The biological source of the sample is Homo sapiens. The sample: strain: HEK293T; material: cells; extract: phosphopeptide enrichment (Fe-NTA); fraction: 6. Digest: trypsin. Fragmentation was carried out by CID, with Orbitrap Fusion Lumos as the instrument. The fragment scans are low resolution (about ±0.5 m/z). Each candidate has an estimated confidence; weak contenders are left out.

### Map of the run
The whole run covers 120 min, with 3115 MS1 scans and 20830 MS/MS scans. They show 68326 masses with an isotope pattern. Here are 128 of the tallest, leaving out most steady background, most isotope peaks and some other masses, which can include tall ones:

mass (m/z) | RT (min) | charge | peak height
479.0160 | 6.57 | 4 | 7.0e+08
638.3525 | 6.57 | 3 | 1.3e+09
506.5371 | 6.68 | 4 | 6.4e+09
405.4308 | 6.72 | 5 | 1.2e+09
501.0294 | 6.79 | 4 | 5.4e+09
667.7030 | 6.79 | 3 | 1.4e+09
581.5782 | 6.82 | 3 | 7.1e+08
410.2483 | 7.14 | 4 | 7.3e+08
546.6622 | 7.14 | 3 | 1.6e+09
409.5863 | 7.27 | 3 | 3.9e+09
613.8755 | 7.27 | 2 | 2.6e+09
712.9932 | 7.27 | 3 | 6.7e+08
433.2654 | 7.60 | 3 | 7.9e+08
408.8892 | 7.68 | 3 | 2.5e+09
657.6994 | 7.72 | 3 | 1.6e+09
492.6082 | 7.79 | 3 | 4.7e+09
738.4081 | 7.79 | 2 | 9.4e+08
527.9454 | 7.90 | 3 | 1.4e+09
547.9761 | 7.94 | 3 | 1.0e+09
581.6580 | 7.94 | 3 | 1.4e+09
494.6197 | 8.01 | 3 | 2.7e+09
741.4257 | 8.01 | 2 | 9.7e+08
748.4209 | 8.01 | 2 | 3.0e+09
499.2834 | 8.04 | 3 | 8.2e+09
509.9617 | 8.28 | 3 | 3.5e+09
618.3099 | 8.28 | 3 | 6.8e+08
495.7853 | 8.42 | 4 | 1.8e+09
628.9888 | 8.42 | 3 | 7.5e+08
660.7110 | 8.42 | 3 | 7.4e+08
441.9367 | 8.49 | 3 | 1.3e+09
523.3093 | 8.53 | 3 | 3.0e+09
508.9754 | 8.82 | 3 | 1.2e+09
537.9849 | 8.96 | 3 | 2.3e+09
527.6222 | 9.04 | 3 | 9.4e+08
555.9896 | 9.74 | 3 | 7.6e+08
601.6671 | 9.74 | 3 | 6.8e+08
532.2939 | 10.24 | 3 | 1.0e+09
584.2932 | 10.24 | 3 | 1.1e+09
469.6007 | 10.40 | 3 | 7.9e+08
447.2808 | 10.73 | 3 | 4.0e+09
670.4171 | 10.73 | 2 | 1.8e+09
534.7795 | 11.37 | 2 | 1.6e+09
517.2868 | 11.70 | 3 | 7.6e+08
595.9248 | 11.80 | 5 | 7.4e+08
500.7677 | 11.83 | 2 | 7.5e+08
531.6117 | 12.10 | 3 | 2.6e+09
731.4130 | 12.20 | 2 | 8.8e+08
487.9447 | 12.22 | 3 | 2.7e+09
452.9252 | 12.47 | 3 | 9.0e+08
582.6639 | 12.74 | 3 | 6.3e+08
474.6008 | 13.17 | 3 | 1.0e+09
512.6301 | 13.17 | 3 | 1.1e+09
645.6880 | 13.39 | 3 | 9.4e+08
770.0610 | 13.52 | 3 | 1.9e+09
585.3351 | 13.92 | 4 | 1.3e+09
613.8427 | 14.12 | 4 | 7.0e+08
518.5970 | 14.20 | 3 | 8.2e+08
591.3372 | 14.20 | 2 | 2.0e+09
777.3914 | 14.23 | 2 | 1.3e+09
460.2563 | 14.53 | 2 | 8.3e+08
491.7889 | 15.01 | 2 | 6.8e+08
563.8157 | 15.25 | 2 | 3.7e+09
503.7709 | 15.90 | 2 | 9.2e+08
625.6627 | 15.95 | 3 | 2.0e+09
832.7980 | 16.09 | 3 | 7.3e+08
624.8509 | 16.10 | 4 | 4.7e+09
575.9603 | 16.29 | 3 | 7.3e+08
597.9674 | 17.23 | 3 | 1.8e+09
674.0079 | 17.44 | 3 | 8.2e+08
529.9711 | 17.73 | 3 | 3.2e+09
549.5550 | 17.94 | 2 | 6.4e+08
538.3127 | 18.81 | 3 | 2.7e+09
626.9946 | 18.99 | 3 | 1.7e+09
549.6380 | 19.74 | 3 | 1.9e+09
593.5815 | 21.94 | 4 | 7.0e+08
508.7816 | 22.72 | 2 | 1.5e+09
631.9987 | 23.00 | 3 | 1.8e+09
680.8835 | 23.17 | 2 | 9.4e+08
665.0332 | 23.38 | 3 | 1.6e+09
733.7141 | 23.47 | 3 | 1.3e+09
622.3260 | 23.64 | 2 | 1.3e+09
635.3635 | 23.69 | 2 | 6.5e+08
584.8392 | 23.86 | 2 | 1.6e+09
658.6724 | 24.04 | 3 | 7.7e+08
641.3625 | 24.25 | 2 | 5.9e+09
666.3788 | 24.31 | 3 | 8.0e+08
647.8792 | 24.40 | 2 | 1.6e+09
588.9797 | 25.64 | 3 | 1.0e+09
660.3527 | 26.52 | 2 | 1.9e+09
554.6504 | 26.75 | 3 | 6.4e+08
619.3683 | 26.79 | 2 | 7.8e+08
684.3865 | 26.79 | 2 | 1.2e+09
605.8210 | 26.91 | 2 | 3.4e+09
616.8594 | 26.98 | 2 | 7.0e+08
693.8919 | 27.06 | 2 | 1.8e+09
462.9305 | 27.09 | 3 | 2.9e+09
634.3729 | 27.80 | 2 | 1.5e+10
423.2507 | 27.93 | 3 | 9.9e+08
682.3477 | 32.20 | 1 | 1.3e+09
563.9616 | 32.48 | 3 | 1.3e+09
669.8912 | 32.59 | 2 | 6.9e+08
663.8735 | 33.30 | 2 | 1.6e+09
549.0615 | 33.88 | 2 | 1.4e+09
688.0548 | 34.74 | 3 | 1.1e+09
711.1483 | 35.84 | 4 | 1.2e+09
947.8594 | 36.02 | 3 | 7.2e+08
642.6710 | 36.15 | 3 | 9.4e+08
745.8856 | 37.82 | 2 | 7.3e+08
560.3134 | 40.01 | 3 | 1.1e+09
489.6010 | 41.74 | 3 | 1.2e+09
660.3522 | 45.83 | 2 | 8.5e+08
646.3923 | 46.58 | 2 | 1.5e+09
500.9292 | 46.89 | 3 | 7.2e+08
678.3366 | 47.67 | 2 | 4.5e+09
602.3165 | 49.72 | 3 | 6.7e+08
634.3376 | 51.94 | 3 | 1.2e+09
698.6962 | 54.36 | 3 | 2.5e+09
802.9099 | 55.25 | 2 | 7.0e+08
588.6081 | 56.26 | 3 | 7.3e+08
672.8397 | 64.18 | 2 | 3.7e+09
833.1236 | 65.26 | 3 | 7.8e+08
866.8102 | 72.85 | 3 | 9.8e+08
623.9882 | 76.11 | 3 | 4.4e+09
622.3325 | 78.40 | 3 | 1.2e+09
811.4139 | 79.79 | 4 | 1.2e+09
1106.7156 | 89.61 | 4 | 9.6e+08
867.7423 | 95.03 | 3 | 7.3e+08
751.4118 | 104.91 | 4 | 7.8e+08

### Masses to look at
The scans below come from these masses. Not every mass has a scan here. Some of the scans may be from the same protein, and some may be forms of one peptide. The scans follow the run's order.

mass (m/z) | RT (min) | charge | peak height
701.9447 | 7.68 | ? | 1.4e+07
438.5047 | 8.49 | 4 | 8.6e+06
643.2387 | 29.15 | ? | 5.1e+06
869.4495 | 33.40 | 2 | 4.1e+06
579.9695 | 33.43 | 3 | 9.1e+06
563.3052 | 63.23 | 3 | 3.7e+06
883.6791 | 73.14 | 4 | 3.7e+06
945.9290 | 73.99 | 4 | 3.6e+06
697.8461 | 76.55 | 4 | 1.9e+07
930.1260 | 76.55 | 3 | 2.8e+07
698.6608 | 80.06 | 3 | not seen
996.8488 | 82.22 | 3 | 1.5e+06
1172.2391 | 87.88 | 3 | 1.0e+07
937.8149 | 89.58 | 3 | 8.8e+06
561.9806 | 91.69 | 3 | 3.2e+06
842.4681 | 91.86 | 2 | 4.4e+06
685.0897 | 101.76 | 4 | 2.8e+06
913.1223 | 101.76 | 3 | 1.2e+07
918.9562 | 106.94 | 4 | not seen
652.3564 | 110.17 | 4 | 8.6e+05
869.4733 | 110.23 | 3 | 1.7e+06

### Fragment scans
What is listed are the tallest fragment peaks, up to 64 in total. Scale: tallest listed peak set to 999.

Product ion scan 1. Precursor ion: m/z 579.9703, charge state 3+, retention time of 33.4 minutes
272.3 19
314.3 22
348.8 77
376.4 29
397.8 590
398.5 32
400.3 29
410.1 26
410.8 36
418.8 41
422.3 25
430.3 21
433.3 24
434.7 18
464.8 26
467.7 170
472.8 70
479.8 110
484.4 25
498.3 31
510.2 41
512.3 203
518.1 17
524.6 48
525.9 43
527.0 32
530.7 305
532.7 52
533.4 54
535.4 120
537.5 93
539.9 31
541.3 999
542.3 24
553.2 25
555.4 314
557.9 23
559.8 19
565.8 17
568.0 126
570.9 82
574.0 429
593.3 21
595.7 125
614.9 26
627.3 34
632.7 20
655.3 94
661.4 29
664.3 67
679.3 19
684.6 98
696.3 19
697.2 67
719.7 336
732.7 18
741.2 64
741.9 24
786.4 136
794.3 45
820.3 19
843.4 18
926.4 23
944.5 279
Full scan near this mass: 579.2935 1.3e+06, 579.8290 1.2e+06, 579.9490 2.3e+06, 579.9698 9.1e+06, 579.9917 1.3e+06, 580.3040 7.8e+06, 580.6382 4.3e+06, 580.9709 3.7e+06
Peptide candidates: {"[+229.1629]-VTPQMGTPS[+79.9663]PGK[+229.1629]": "very strong"}
Interpreted peaks: 397.8 y5^2, 574.0 prec-H2O^3, 944.5 b7, 512.3 y3-H2O or b8-H2O^2, 467.7 y7-H2O^2, 786.4 b5, 595.7 b9-H2O^2, 655.3 b4, 348.8 y5-H3PO4^2, 472.8 b7^2, 697.2 y4, 794.3 y5, 376.4 y1, 433.3 y2, 430.3 b2, 843.4 b6

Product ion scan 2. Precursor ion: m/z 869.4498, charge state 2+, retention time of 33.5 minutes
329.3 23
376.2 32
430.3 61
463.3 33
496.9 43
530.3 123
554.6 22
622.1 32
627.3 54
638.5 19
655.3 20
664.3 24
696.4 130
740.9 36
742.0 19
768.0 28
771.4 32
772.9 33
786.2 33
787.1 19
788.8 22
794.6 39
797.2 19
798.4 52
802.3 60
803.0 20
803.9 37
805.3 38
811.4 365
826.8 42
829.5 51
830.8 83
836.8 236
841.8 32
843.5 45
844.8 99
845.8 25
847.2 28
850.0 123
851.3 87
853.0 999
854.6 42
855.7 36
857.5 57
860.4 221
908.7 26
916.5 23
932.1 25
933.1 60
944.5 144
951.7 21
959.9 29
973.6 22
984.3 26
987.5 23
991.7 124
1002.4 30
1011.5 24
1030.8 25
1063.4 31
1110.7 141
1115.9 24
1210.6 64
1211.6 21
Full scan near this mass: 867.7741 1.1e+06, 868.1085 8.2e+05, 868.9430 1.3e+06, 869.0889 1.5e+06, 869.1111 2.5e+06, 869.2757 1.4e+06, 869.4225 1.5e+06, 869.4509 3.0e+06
The same neutral mass as scan 1, at another charge and at about the same time. Recurring here: scan 1's b2, b4, b6, b7, y1 and y5.
Peptide candidates: {"[+229.1629]-VTPQMGTPS[+79.9663]PGK[+229.1629]": "very strong"}
Interpreted peaks: 860.4 prec-H2O^2, 944.5 b7, 1110.7 b9-H3PO4, 696.4 y5-H3PO4, 530.3 y3, 1210.6 y10-H3PO4, 430.3 b2, 627.3 a4, 843.5 b6, 854.6 y7-H3PO4, 794.6 y5, 376.2 y1, 329.3 b1, 655.3 b4, 638.5 b4-NH3

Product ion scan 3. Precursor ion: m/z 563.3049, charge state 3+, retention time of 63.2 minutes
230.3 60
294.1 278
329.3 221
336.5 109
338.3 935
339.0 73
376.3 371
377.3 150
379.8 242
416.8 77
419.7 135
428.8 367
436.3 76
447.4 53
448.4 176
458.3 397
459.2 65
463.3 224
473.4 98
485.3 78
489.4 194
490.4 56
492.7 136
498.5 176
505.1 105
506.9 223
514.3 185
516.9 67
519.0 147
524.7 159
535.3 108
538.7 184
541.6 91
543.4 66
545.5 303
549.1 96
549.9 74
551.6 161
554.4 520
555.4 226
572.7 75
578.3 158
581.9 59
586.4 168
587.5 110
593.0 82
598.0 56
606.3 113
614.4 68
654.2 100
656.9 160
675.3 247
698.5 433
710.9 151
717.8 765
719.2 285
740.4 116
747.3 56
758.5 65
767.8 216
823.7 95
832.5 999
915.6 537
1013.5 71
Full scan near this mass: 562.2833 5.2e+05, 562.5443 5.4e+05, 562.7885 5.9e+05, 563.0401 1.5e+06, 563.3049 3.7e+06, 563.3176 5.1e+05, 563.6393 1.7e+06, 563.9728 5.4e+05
Peptide candidates: {"[+229.1629]-VYNLLT[+79.9663]PDSK[+229.1629]": "very strong"}
Interpreted peaks: 832.5 b5, 338.3 y4^2, 915.6 b6-H3PO4, 458.3 b6-H3PO4^2, 376.3 y1, 428.8 y5^2, 675.3 y4, 379.8 y5-H3PO4^2, 463.3 y2, 506.9 b7-H3PO4^2, 498.5 b6-H2O^2, 656.9 b9^2, 578.3 y3, 492.7 y7-H3PO4^2, 606.3 b3, 541.6 y7^2, 485.3 y6^2, 416.8 b5^2, 436.3 y6-H3PO4^2, 1013.5 b6, 758.5 y5-H3PO4

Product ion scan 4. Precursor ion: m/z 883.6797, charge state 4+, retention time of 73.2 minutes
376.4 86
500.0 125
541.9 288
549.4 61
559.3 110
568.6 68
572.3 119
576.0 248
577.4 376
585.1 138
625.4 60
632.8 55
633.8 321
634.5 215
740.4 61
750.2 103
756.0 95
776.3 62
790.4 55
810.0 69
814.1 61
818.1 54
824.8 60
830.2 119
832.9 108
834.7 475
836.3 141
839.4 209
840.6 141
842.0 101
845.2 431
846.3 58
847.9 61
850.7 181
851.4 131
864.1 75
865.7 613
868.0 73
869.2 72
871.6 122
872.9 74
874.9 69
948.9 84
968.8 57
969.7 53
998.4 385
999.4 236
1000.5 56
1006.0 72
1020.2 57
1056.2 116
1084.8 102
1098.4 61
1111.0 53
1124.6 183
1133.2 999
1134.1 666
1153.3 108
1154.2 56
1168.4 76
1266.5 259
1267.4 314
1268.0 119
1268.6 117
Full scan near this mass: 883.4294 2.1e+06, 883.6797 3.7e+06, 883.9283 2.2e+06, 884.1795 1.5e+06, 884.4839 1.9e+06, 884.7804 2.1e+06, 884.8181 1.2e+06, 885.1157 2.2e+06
Peptide candidates: {"[+229.1629]-QSS[+79.9663]PSTNAALPGPPAQLM[+15.9949]DSSAVPGTALGTEPR isolated at M+1": "very weak", "[+229.1629]-QSSPS[+79.9663]TNAALPGPPAQLM[+15.9949]DSSAVPGTALGTEPR isolated at M+1": "very weak", "[+229.1629]-QS[+79.9663]SPSTNAALPGPPAQLM[+15.9949]DSSAVPGTALGTEPR isolated at M+1": "very weak"}
Localization is not certain.
Interpreted peaks under the best match: 1133.2 y23^2 or b21-H3PO4^2, 998.4 y10, 577.4 b9^2, 1267.4 b23^2, 541.9 b8^2, 999.4 y10+i, 585.1 y12^2 or b10-H3PO4^2, 500.0 y10^2, 1056.2 y21^2, 559.3 y5, 1153.3 b9, 1084.8 y22^2, 549.4 y11^2, 1154.2 b9+i

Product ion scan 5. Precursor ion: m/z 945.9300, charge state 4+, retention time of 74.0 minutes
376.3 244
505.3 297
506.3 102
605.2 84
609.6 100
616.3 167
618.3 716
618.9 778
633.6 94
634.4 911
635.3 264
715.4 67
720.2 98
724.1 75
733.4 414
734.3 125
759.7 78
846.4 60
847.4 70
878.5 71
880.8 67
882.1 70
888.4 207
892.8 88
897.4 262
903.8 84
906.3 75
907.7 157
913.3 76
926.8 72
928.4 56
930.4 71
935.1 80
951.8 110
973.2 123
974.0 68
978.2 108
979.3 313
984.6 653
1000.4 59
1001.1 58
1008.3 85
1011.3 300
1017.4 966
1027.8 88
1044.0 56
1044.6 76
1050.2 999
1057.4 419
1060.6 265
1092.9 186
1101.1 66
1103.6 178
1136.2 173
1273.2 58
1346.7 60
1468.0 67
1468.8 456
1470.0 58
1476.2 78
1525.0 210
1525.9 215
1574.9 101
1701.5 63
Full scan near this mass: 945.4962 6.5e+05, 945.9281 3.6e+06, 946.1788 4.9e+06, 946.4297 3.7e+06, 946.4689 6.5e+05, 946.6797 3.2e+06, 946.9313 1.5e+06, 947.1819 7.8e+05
Peptide candidates: not identified

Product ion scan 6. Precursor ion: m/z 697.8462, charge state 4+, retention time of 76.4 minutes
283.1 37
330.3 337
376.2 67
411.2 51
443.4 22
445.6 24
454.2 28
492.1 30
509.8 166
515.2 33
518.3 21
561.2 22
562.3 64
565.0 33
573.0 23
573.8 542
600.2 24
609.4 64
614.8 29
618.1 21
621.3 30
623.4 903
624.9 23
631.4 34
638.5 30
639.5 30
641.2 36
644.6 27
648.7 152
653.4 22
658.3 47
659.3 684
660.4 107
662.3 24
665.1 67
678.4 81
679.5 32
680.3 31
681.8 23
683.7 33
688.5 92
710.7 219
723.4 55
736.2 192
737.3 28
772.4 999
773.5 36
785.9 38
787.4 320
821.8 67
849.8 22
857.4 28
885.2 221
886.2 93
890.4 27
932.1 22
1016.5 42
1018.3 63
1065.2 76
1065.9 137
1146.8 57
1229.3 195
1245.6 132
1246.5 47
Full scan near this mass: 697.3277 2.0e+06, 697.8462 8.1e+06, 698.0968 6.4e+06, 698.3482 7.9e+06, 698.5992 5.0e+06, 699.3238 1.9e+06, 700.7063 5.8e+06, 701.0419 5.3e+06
Peptide candidates: {"[+229.1629]-EFDDPGQQVPAS[+79.9663]PQGPAVPWK[+229.1629]": "very strong"}
Interpreted peaks: 772.4 y12^2, 623.4 b9^2, 659.3 y3, 573.8 b8^2, 330.3 y3^2, 736.2 b4, 509.8 b7^2, 1065.9 b18^2, 1245.6 b9, 660.4 y3+i, 688.5 y10^2, 376.2 y1, 821.8 y13^2, 562.3 y2, 1018.3 b7, 723.4 y12-H3PO4^2, 1246.5 b9+i, 621.3 b3, 737.3 b4+i, 890.4 b6

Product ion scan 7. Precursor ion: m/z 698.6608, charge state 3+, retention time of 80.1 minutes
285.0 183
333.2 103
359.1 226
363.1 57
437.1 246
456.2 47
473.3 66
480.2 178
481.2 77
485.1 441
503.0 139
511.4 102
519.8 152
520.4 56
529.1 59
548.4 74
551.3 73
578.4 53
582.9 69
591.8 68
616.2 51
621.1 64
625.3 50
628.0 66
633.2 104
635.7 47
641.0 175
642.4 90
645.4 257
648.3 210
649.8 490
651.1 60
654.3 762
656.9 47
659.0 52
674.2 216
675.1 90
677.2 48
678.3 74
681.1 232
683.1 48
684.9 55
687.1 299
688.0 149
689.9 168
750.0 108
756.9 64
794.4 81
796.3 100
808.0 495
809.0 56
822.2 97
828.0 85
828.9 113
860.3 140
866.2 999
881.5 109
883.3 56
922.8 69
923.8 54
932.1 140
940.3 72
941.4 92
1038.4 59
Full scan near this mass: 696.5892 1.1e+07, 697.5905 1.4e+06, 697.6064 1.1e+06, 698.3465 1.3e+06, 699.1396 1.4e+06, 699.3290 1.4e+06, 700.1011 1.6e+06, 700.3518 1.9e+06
Peptide candidates: {"[+229.1629]-LLSVTS[+79.9663]DEGSMNAFTGR": "weak", "[+229.1629]-LLSVT[+79.9663]SDEGSMNAFTGR": "weak", "[+229.1629]-LLS[+79.9663]VTSDEGSMNAFTGR": "very weak"}
Localization is not certain.
Interpreted peaks under the best match: 808.0 b13^2, 649.8 b10^2, 648.3 y6-NH3, 480.2 y4, 641.0 b10-H2O^2, 932.1 b15^2, 881.5 b14^2, 333.2 y3, 796.3 y7, 642.4 b4, 481.2 y4+i, 551.3 y5, 883.3 y8, 456.2 b2

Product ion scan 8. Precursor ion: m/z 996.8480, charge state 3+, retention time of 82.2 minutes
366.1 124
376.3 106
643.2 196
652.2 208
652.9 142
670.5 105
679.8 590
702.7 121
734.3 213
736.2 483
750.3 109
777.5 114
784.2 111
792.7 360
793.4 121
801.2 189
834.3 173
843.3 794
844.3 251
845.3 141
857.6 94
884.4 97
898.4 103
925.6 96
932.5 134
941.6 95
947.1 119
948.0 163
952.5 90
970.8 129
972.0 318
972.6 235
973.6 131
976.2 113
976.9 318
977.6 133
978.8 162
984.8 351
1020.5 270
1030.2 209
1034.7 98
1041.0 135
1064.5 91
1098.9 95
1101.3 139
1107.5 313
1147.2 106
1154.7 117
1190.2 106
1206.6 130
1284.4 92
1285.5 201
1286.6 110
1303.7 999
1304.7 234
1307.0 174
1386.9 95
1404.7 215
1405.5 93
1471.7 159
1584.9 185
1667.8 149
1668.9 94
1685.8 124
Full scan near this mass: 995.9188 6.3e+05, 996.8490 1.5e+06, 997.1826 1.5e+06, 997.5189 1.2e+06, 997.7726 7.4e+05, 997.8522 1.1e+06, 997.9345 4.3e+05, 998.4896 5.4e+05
Peptide candidates: {"[+229.1629]-GSPSY[+79.9663]TQASLGLLTPVSGTQEQTK[+229.1629]": "weak", "[+229.1629]-GS[+79.9663]PSYTQASLGLLTPVSGTQEQTK[+229.1629]": "weak", "[+229.1629]-GSPS[+79.9663]YTQASLGLLTPVSGTQEQTK[+229.1629]": "very weak"}
Localization is not certain.
Interpreted peaks under the best match: 1303.7 y10, 843.3 b14^2, 679.8 b11^2, 736.2 b12^2, 792.7 b13^2, 984.8 b17^2, 1107.5 y8, 1020.5 y7, 1304.7 y10+i, 1404.7 y11, 734.3 y4, 801.2 b5, 1307.0 b23^2, 1471.7 b12, 1101.3 b8, 932.5 b16-H2O^2, 1206.6 y9, 1685.8 b14, 976.2 b17-H2O^2, 376.3 y1, 941.6 b16^2, 1284.4 b10-NH3, 1064.5 b19^2

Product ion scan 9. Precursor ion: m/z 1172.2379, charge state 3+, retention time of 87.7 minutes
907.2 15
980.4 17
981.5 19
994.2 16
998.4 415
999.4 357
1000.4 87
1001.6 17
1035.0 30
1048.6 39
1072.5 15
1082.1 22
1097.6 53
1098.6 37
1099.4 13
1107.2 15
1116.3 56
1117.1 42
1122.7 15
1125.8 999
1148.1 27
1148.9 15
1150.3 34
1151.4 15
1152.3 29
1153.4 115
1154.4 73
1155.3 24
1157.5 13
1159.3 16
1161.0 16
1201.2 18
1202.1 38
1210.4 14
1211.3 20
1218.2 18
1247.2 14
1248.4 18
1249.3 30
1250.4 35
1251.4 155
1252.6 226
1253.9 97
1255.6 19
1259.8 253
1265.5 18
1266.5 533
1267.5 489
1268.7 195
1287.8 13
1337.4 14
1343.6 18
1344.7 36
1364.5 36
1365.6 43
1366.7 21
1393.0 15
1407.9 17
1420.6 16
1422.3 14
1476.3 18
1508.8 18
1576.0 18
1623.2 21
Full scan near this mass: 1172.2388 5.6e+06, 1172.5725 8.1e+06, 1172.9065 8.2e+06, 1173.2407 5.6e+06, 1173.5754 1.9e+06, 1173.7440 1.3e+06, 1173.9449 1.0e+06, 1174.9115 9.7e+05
Peptide candidates: {"[+229.1629]-QSS[+79.9663]PSTNAALPGPPAQLMDSSAVPGTALGTEPR": "weak", "[+229.1629]-QS[+79.9663]SPSTNAALPGPPAQLMDSSAVPGTALGTEPR": "very weak", "[+229.1629]-QSSPS[+79.9663]TNAALPGPPAQLMDSSAVPGTALGTEPR": "very weak", "[+229.1629]-QSSPST[+79.9663]NAALPGPPAQLMDSSAVPGTALGTEPR": "very weak"}
Localization is not certain.
Interpreted peaks under the best match: 1266.5 b10, 1267.5 b10+i, 998.4 y10, 1252.6 y26^2, 1153.4 b9, 1154.4 b9+i, 1097.6 y11, 1098.6 y11+i

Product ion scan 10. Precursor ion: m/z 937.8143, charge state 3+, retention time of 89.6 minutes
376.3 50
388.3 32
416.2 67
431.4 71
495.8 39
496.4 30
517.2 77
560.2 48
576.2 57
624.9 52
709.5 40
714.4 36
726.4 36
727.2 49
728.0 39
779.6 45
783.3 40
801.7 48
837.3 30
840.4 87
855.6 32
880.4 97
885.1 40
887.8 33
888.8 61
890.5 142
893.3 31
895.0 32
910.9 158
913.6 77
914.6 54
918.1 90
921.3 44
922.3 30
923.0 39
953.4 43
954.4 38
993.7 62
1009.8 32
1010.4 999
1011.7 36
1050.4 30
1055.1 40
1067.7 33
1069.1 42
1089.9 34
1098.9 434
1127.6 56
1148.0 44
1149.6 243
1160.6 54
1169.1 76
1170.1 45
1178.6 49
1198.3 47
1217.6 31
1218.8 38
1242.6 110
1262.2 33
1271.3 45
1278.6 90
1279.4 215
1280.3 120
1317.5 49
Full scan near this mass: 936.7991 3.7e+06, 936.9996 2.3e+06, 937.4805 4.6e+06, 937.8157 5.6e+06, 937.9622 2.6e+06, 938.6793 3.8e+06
Peptide candidates: {"[+229.1629]-WTPILISNAAVS[+79.9663]EEEREAEK[+229.1629] isolated at M+1": "weak", "[+229.1629]-WTPILIS[+79.9663]NAAVSEEEREAEK[+229.1629] isolated at M+1": "weak"}
Localization is not certain.
Interpreted peaks under the best match: 1098.9 y17^2, 1149.6 y19-H3PO4^2, 910.9 b14^2, 880.4 y14-H3PO4^2, 1278.6 b10-H2O, 840.4 b5, 517.2 b2, 1169.1 b19-H3PO4^2, 416.2 b1, 576.2 y3, 376.3 y1, 1317.5 y9-H3PO4, 1069.1 b17-H3PO4^2

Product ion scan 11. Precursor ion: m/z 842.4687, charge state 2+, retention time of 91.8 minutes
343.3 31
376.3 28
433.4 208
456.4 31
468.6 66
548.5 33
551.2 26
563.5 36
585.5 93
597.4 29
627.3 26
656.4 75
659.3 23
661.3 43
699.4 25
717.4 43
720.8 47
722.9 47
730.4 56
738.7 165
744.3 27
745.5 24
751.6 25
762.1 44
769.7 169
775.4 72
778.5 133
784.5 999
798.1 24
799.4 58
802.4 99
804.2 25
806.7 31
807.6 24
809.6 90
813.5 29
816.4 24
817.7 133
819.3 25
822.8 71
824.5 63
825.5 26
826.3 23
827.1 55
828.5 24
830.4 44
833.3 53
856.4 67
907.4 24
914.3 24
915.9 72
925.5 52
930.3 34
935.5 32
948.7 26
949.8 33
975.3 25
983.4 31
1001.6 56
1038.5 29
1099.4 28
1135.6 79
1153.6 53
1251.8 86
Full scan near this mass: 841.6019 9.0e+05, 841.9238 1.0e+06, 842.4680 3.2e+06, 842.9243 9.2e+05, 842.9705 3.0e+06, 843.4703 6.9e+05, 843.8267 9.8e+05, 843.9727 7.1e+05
Peptide candidates: {"[+229.1629]-LLEAISS[+79.9663]LDGK[+229.1629]": "very strong"}
Interpreted peaks: 433.4 y2, 769.7 b5, 817.7 y6-H3PO4, 585.5 b3, 1251.8 b9, 656.4 b4, 1001.6 y8-H3PO4, 730.4 y5-H3PO4, 548.5 y3, 456.4 b2, 343.3 b1, 376.3 y1, 751.6 b5-H2O, 828.5 y5

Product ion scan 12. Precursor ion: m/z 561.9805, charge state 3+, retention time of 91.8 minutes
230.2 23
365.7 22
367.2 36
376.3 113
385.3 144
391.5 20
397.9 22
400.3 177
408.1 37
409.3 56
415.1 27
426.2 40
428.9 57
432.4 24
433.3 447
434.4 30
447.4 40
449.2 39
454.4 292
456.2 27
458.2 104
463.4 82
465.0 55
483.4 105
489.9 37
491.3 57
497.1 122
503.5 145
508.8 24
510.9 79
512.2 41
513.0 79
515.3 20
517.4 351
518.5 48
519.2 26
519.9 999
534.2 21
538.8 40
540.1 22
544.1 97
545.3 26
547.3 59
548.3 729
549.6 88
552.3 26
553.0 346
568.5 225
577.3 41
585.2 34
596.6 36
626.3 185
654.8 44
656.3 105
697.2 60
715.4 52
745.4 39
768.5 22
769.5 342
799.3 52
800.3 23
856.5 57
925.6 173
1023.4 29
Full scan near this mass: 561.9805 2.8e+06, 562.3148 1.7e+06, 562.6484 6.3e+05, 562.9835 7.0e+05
The same neutral mass as scan 11, in a different charge state and at about the same time. Recurring here: scan 11's b4, b5, y1, y2 and y3.
Peptide candidates: {"[+229.1629]-LLEAISS[+79.9663]LDGK[+229.1629]": "very strong"}
Interpreted peaks: 519.9 b8-H3PO4^2, 548.3 y3, 433.3 y2, 769.5 b5, 626.3 b9^2, 925.6 b7-H3PO4, 503.5 b7-H2O^2, 385.3 b5^2, 376.3 y1, 656.3 b4, 458.2 y6^2, 463.4 b7-H3PO4^2, 428.9 b6^2, 856.5 b6, 409.3 y6-H3PO4^2, 654.8 b10^2, 577.3 b9-H3PO4^2, 434.4 y2+i, 365.7 y5-H3PO4^2

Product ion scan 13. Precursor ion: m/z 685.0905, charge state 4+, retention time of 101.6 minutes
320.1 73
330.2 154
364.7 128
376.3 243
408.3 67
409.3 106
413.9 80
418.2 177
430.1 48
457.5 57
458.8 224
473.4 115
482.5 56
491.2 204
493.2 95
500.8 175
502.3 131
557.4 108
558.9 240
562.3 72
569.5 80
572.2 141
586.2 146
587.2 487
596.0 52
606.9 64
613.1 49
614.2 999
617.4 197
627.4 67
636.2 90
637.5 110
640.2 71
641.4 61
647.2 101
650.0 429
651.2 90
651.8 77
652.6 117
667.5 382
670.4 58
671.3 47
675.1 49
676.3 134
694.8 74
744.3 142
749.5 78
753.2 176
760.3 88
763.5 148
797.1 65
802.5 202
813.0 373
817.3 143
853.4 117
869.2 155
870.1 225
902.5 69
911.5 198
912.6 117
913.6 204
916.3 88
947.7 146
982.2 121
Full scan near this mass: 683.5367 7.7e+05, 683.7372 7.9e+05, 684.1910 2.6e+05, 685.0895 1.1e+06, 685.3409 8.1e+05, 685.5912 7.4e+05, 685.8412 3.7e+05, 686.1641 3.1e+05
Peptide candidates: {"[+229.1629]-SESGGLGVSMVEYVLSSS[+79.9663]PADK[+229.1629]": "strong"}
Interpreted peaks: 813.0 b14^2, 376.3 y1, 491.2 y2, 802.5 y12^2, 911.5 y14^2, 617.4 b11^2, 418.2 a2, 753.2 y11^2, 500.8 y7^2, 330.2 y4^2, 763.5 b13^2, 947.7 b17-H2O^2, 817.3 b7, 572.2 b4-H2O, 557.4 y8^2, 647.2 b5, 916.3 b8, 760.3 b6, 413.9 y5^2, 562.3 y3, 408.3 y6-H3PO4^2, 606.9 y9^2

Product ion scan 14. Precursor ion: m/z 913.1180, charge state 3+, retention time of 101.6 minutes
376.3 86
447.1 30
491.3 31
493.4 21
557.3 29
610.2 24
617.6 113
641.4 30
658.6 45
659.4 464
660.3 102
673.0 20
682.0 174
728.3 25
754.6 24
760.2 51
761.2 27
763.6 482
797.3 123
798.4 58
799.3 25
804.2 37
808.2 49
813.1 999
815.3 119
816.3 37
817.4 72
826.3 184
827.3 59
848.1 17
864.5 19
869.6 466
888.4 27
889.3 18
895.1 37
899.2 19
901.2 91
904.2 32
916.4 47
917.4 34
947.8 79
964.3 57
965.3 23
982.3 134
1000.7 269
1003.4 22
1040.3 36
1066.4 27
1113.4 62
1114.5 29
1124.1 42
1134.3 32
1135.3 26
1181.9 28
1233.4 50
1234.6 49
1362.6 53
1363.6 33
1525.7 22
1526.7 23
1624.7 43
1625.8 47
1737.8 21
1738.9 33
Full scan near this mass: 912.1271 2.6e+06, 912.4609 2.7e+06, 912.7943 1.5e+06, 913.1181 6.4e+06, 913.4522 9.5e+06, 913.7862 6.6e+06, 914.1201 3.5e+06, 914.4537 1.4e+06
Same neutral mass as scan 13, at another charge and at about the same time. Recurring here: that scan's b7, b8, b11^2, b13^2, b14^2, y1, y2 and y8^2.
Peptide candidates: {"[+229.1629]-SESGGLGVSMVEYVLSSS[+79.9663]PADK[+229.1629]": "strong"}
Interpreted peaks: 813.1 b14^2, 763.6 b13^2, 869.6 b15^2, 659.4 y4, 826.3 y5, 682.0 b12^2, 982.3 y7-H2O, 815.3 y6-H3PO4, 617.6 b11^2, 660.3 y4+i, 376.3 y1, 817.4 b7, 1113.4 y8, 827.3 y5+i, 1362.6 b12, 760.2 b6, 1233.4 b11, 1234.6 b11+i, 1625.8 b14+i, 916.4 b8, 1624.7 b14, 1124.1 b20^2, 816.3 y6-H3PO4+i, 917.4 b8+i, 1363.6 b12+i, 491.3 y2, 641.4 y4-H2O, 557.3 y8^2, 761.2 b6+i, 728.3 y5-H3PO4, 1526.7 b13+i, 1003.4 b9, 1525.7 b13, 1737.8 b15, 673.0 b12-H2O^2

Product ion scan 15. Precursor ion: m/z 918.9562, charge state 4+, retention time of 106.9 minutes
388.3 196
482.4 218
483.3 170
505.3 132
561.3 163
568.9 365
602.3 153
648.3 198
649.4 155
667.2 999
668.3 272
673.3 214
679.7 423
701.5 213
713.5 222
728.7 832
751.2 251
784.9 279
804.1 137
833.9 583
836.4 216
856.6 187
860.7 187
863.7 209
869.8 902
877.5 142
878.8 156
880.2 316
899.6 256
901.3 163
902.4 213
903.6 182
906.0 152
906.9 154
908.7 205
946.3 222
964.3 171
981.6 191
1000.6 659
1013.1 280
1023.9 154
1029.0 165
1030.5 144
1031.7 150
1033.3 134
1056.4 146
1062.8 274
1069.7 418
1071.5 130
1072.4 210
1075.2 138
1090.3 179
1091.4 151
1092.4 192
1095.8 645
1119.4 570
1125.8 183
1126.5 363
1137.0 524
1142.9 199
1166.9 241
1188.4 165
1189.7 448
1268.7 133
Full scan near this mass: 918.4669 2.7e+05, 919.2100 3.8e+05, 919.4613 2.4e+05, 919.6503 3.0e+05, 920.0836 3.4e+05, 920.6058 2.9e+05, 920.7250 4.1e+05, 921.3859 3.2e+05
Peptide candidates: {"[+229.1629]-APDPEGLARPVS[+79.9663]PDSPEIISELQQYADVAAAR isolated at M+1": "moderate", "[+229.1629]-APDPEGLARPVSPDS[+79.9663]PEIISELQQYADVAAAR isolated at M+1": "very weak"}
Localization is not certain.
Interpreted peaks under the best match: 667.2 b11^2, 1069.7 b18^2, 568.9 b9^2, 1126.5 b19^2, 1013.1 b17^2, 899.6 b16-H3PO4^2, 836.4 y8, 673.3 y7, 701.5 b12-H3PO4^2, 388.3 y4, 1092.4 y10, 856.6 b14^2, 964.3 b17-H3PO4^2 or y9, 602.3 y6, 1268.7 y23^2

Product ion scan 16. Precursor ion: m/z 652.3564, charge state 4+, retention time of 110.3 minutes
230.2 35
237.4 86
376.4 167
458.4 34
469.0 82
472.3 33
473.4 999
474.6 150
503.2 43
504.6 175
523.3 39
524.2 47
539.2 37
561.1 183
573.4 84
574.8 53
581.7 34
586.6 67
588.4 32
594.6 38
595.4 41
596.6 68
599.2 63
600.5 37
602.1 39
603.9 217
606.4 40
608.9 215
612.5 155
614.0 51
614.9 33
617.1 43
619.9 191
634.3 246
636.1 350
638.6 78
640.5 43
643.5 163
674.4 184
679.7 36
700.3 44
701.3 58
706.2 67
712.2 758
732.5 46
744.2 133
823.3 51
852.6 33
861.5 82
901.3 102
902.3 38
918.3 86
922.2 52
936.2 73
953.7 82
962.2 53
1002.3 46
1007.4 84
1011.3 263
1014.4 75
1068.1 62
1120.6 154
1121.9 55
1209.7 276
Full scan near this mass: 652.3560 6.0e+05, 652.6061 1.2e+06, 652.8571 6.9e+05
Peptide candidates: {"[+229.1629]-LAES[+79.9663]LLALSQQEELADLPK[+229.1629]": "very strong"}
Interpreted peaks: 473.4 y2, 636.1 y9^2, 1011.3 b16^2, 561.1 b8^2, 504.6 b7^2, 376.4 y1, 1120.6 b8, 744.2 y11^2, 237.4 y2^2, 918.3 b14^2, 1007.4 b7, 469.0 b6^2, 953.7 b15^2, 861.5 b13^2, 586.6 y3, 701.3 y4, 962.2 b16-H3PO4^2, 732.5 b11^2

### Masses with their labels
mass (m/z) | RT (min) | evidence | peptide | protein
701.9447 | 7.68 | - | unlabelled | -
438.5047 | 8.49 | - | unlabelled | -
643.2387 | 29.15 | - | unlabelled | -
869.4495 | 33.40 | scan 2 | [+229.1629]-VTPQMGTPS[+79.9663]PGK[+229.1629] | KAT6B
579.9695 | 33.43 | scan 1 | [+229.1629]-VTPQMGTPS[+79.9663]PGK[+229.1629] | KAT6B
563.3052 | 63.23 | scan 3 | [+229.1629]-VYNLLT[+79.9663]PDSK[+229.1629] | TRPS1
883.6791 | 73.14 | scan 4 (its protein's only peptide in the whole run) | [+229.1629]-QSS[+79.9663]PSTNAALPGPPAQLM[+15.9949]DSSAVPGTALGTEPR isolated at M+1 (only a guess) | RAD54L2, if the peptide is right (rests on one peptide)
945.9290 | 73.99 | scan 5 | unlabelled | -
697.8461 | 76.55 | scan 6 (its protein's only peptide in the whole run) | [+229.1629]-EFDDPGQQVPAS[+79.9663]PQGPAVPWK[+229.1629] | ZNF397 (rests on one peptide)
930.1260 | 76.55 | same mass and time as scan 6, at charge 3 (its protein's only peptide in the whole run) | [+229.1629]-EFDDPGQQVPAS[+79.9663]PQGPAVPWK[+229.1629] | ZNF397 (rests on one peptide)
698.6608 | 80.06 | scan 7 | [+229.1629]-LLSVTS[+79.9663]DEGSMNAFTGR (site uncertain) | KAT6B
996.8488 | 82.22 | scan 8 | [+229.1629]-GSPSY[+79.9663]TQASLGLLTPVSGTQEQTK[+229.1629] (site uncertain) | TRPS1
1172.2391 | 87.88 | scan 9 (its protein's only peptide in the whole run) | [+229.1629]-QSS[+79.9663]PSTNAALPGPPAQLMDSSAVPGTALGTEPR (site uncertain) | RAD54L2 (rests on one peptide)
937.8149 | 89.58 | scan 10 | [+229.1629]-WTPILISNAAVS[+79.9663]EEEREAEK[+229.1629] isolated at M+1 (site uncertain) | KAT6B
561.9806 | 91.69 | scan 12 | [+229.1629]-LLEAISS[+79.9663]LDGK[+229.1629] | UTP14A
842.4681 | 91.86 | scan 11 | [+229.1629]-LLEAISS[+79.9663]LDGK[+229.1629] | UTP14A
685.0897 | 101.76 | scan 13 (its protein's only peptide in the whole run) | [+229.1629]-SESGGLGVSMVEYVLSSS[+79.9663]PADK[+229.1629] | PUM2 (rests on one peptide)
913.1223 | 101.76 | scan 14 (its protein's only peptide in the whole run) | [+229.1629]-SESGGLGVSMVEYVLSSS[+79.9663]PADK[+229.1629] | PUM2 (rests on one peptide)
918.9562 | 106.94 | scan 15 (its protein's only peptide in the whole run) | [+229.1629]-APDPEGLARPVS[+79.9663]PDSPEIISELQQYADVAAAR isolated at M+1 (site uncertain) | RAD54L2 (rests on one peptide)
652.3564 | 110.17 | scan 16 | [+229.1629]-LAES[+79.9663]LLALSQQEELADLPK[+229.1629] | UTP14A
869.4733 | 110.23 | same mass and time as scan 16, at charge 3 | [+229.1629]-LAES[+79.9663]LLALSQQEELADLPK[+229.1629] | UTP14A

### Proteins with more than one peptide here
- Scans 1, 2, 7 and 10: 3 peptides of Histone acetyltransferase KAT6B (KAT6B, Q8WYB5). These scans cover residues 353-369, 639-650 and 987-1006 of its 2073 residues.
- Scans 3 and 8: 2 peptides of Zinc finger transcription factor Trps1 (TRPS1, Q9UHF7). These scans cover residues 746-755 and 802-825 of its 1281 residues.
- Scans 9 and 15: 2 peptides of Helicase ARIP4 (RAD54L2, Q9Y4B4). These scans cover residues 1158-1189 and 1193-1225 of its 1467 residues. Scan 4 may belong here too.
- Scans 11, 12 and 16: 2 peptides of U3 small nucleolar RNA-associated protein 14 homolog A (UTP14A, Q9BVJ6). These scans cover residues 6-24 and 46-56 of its 771 residues.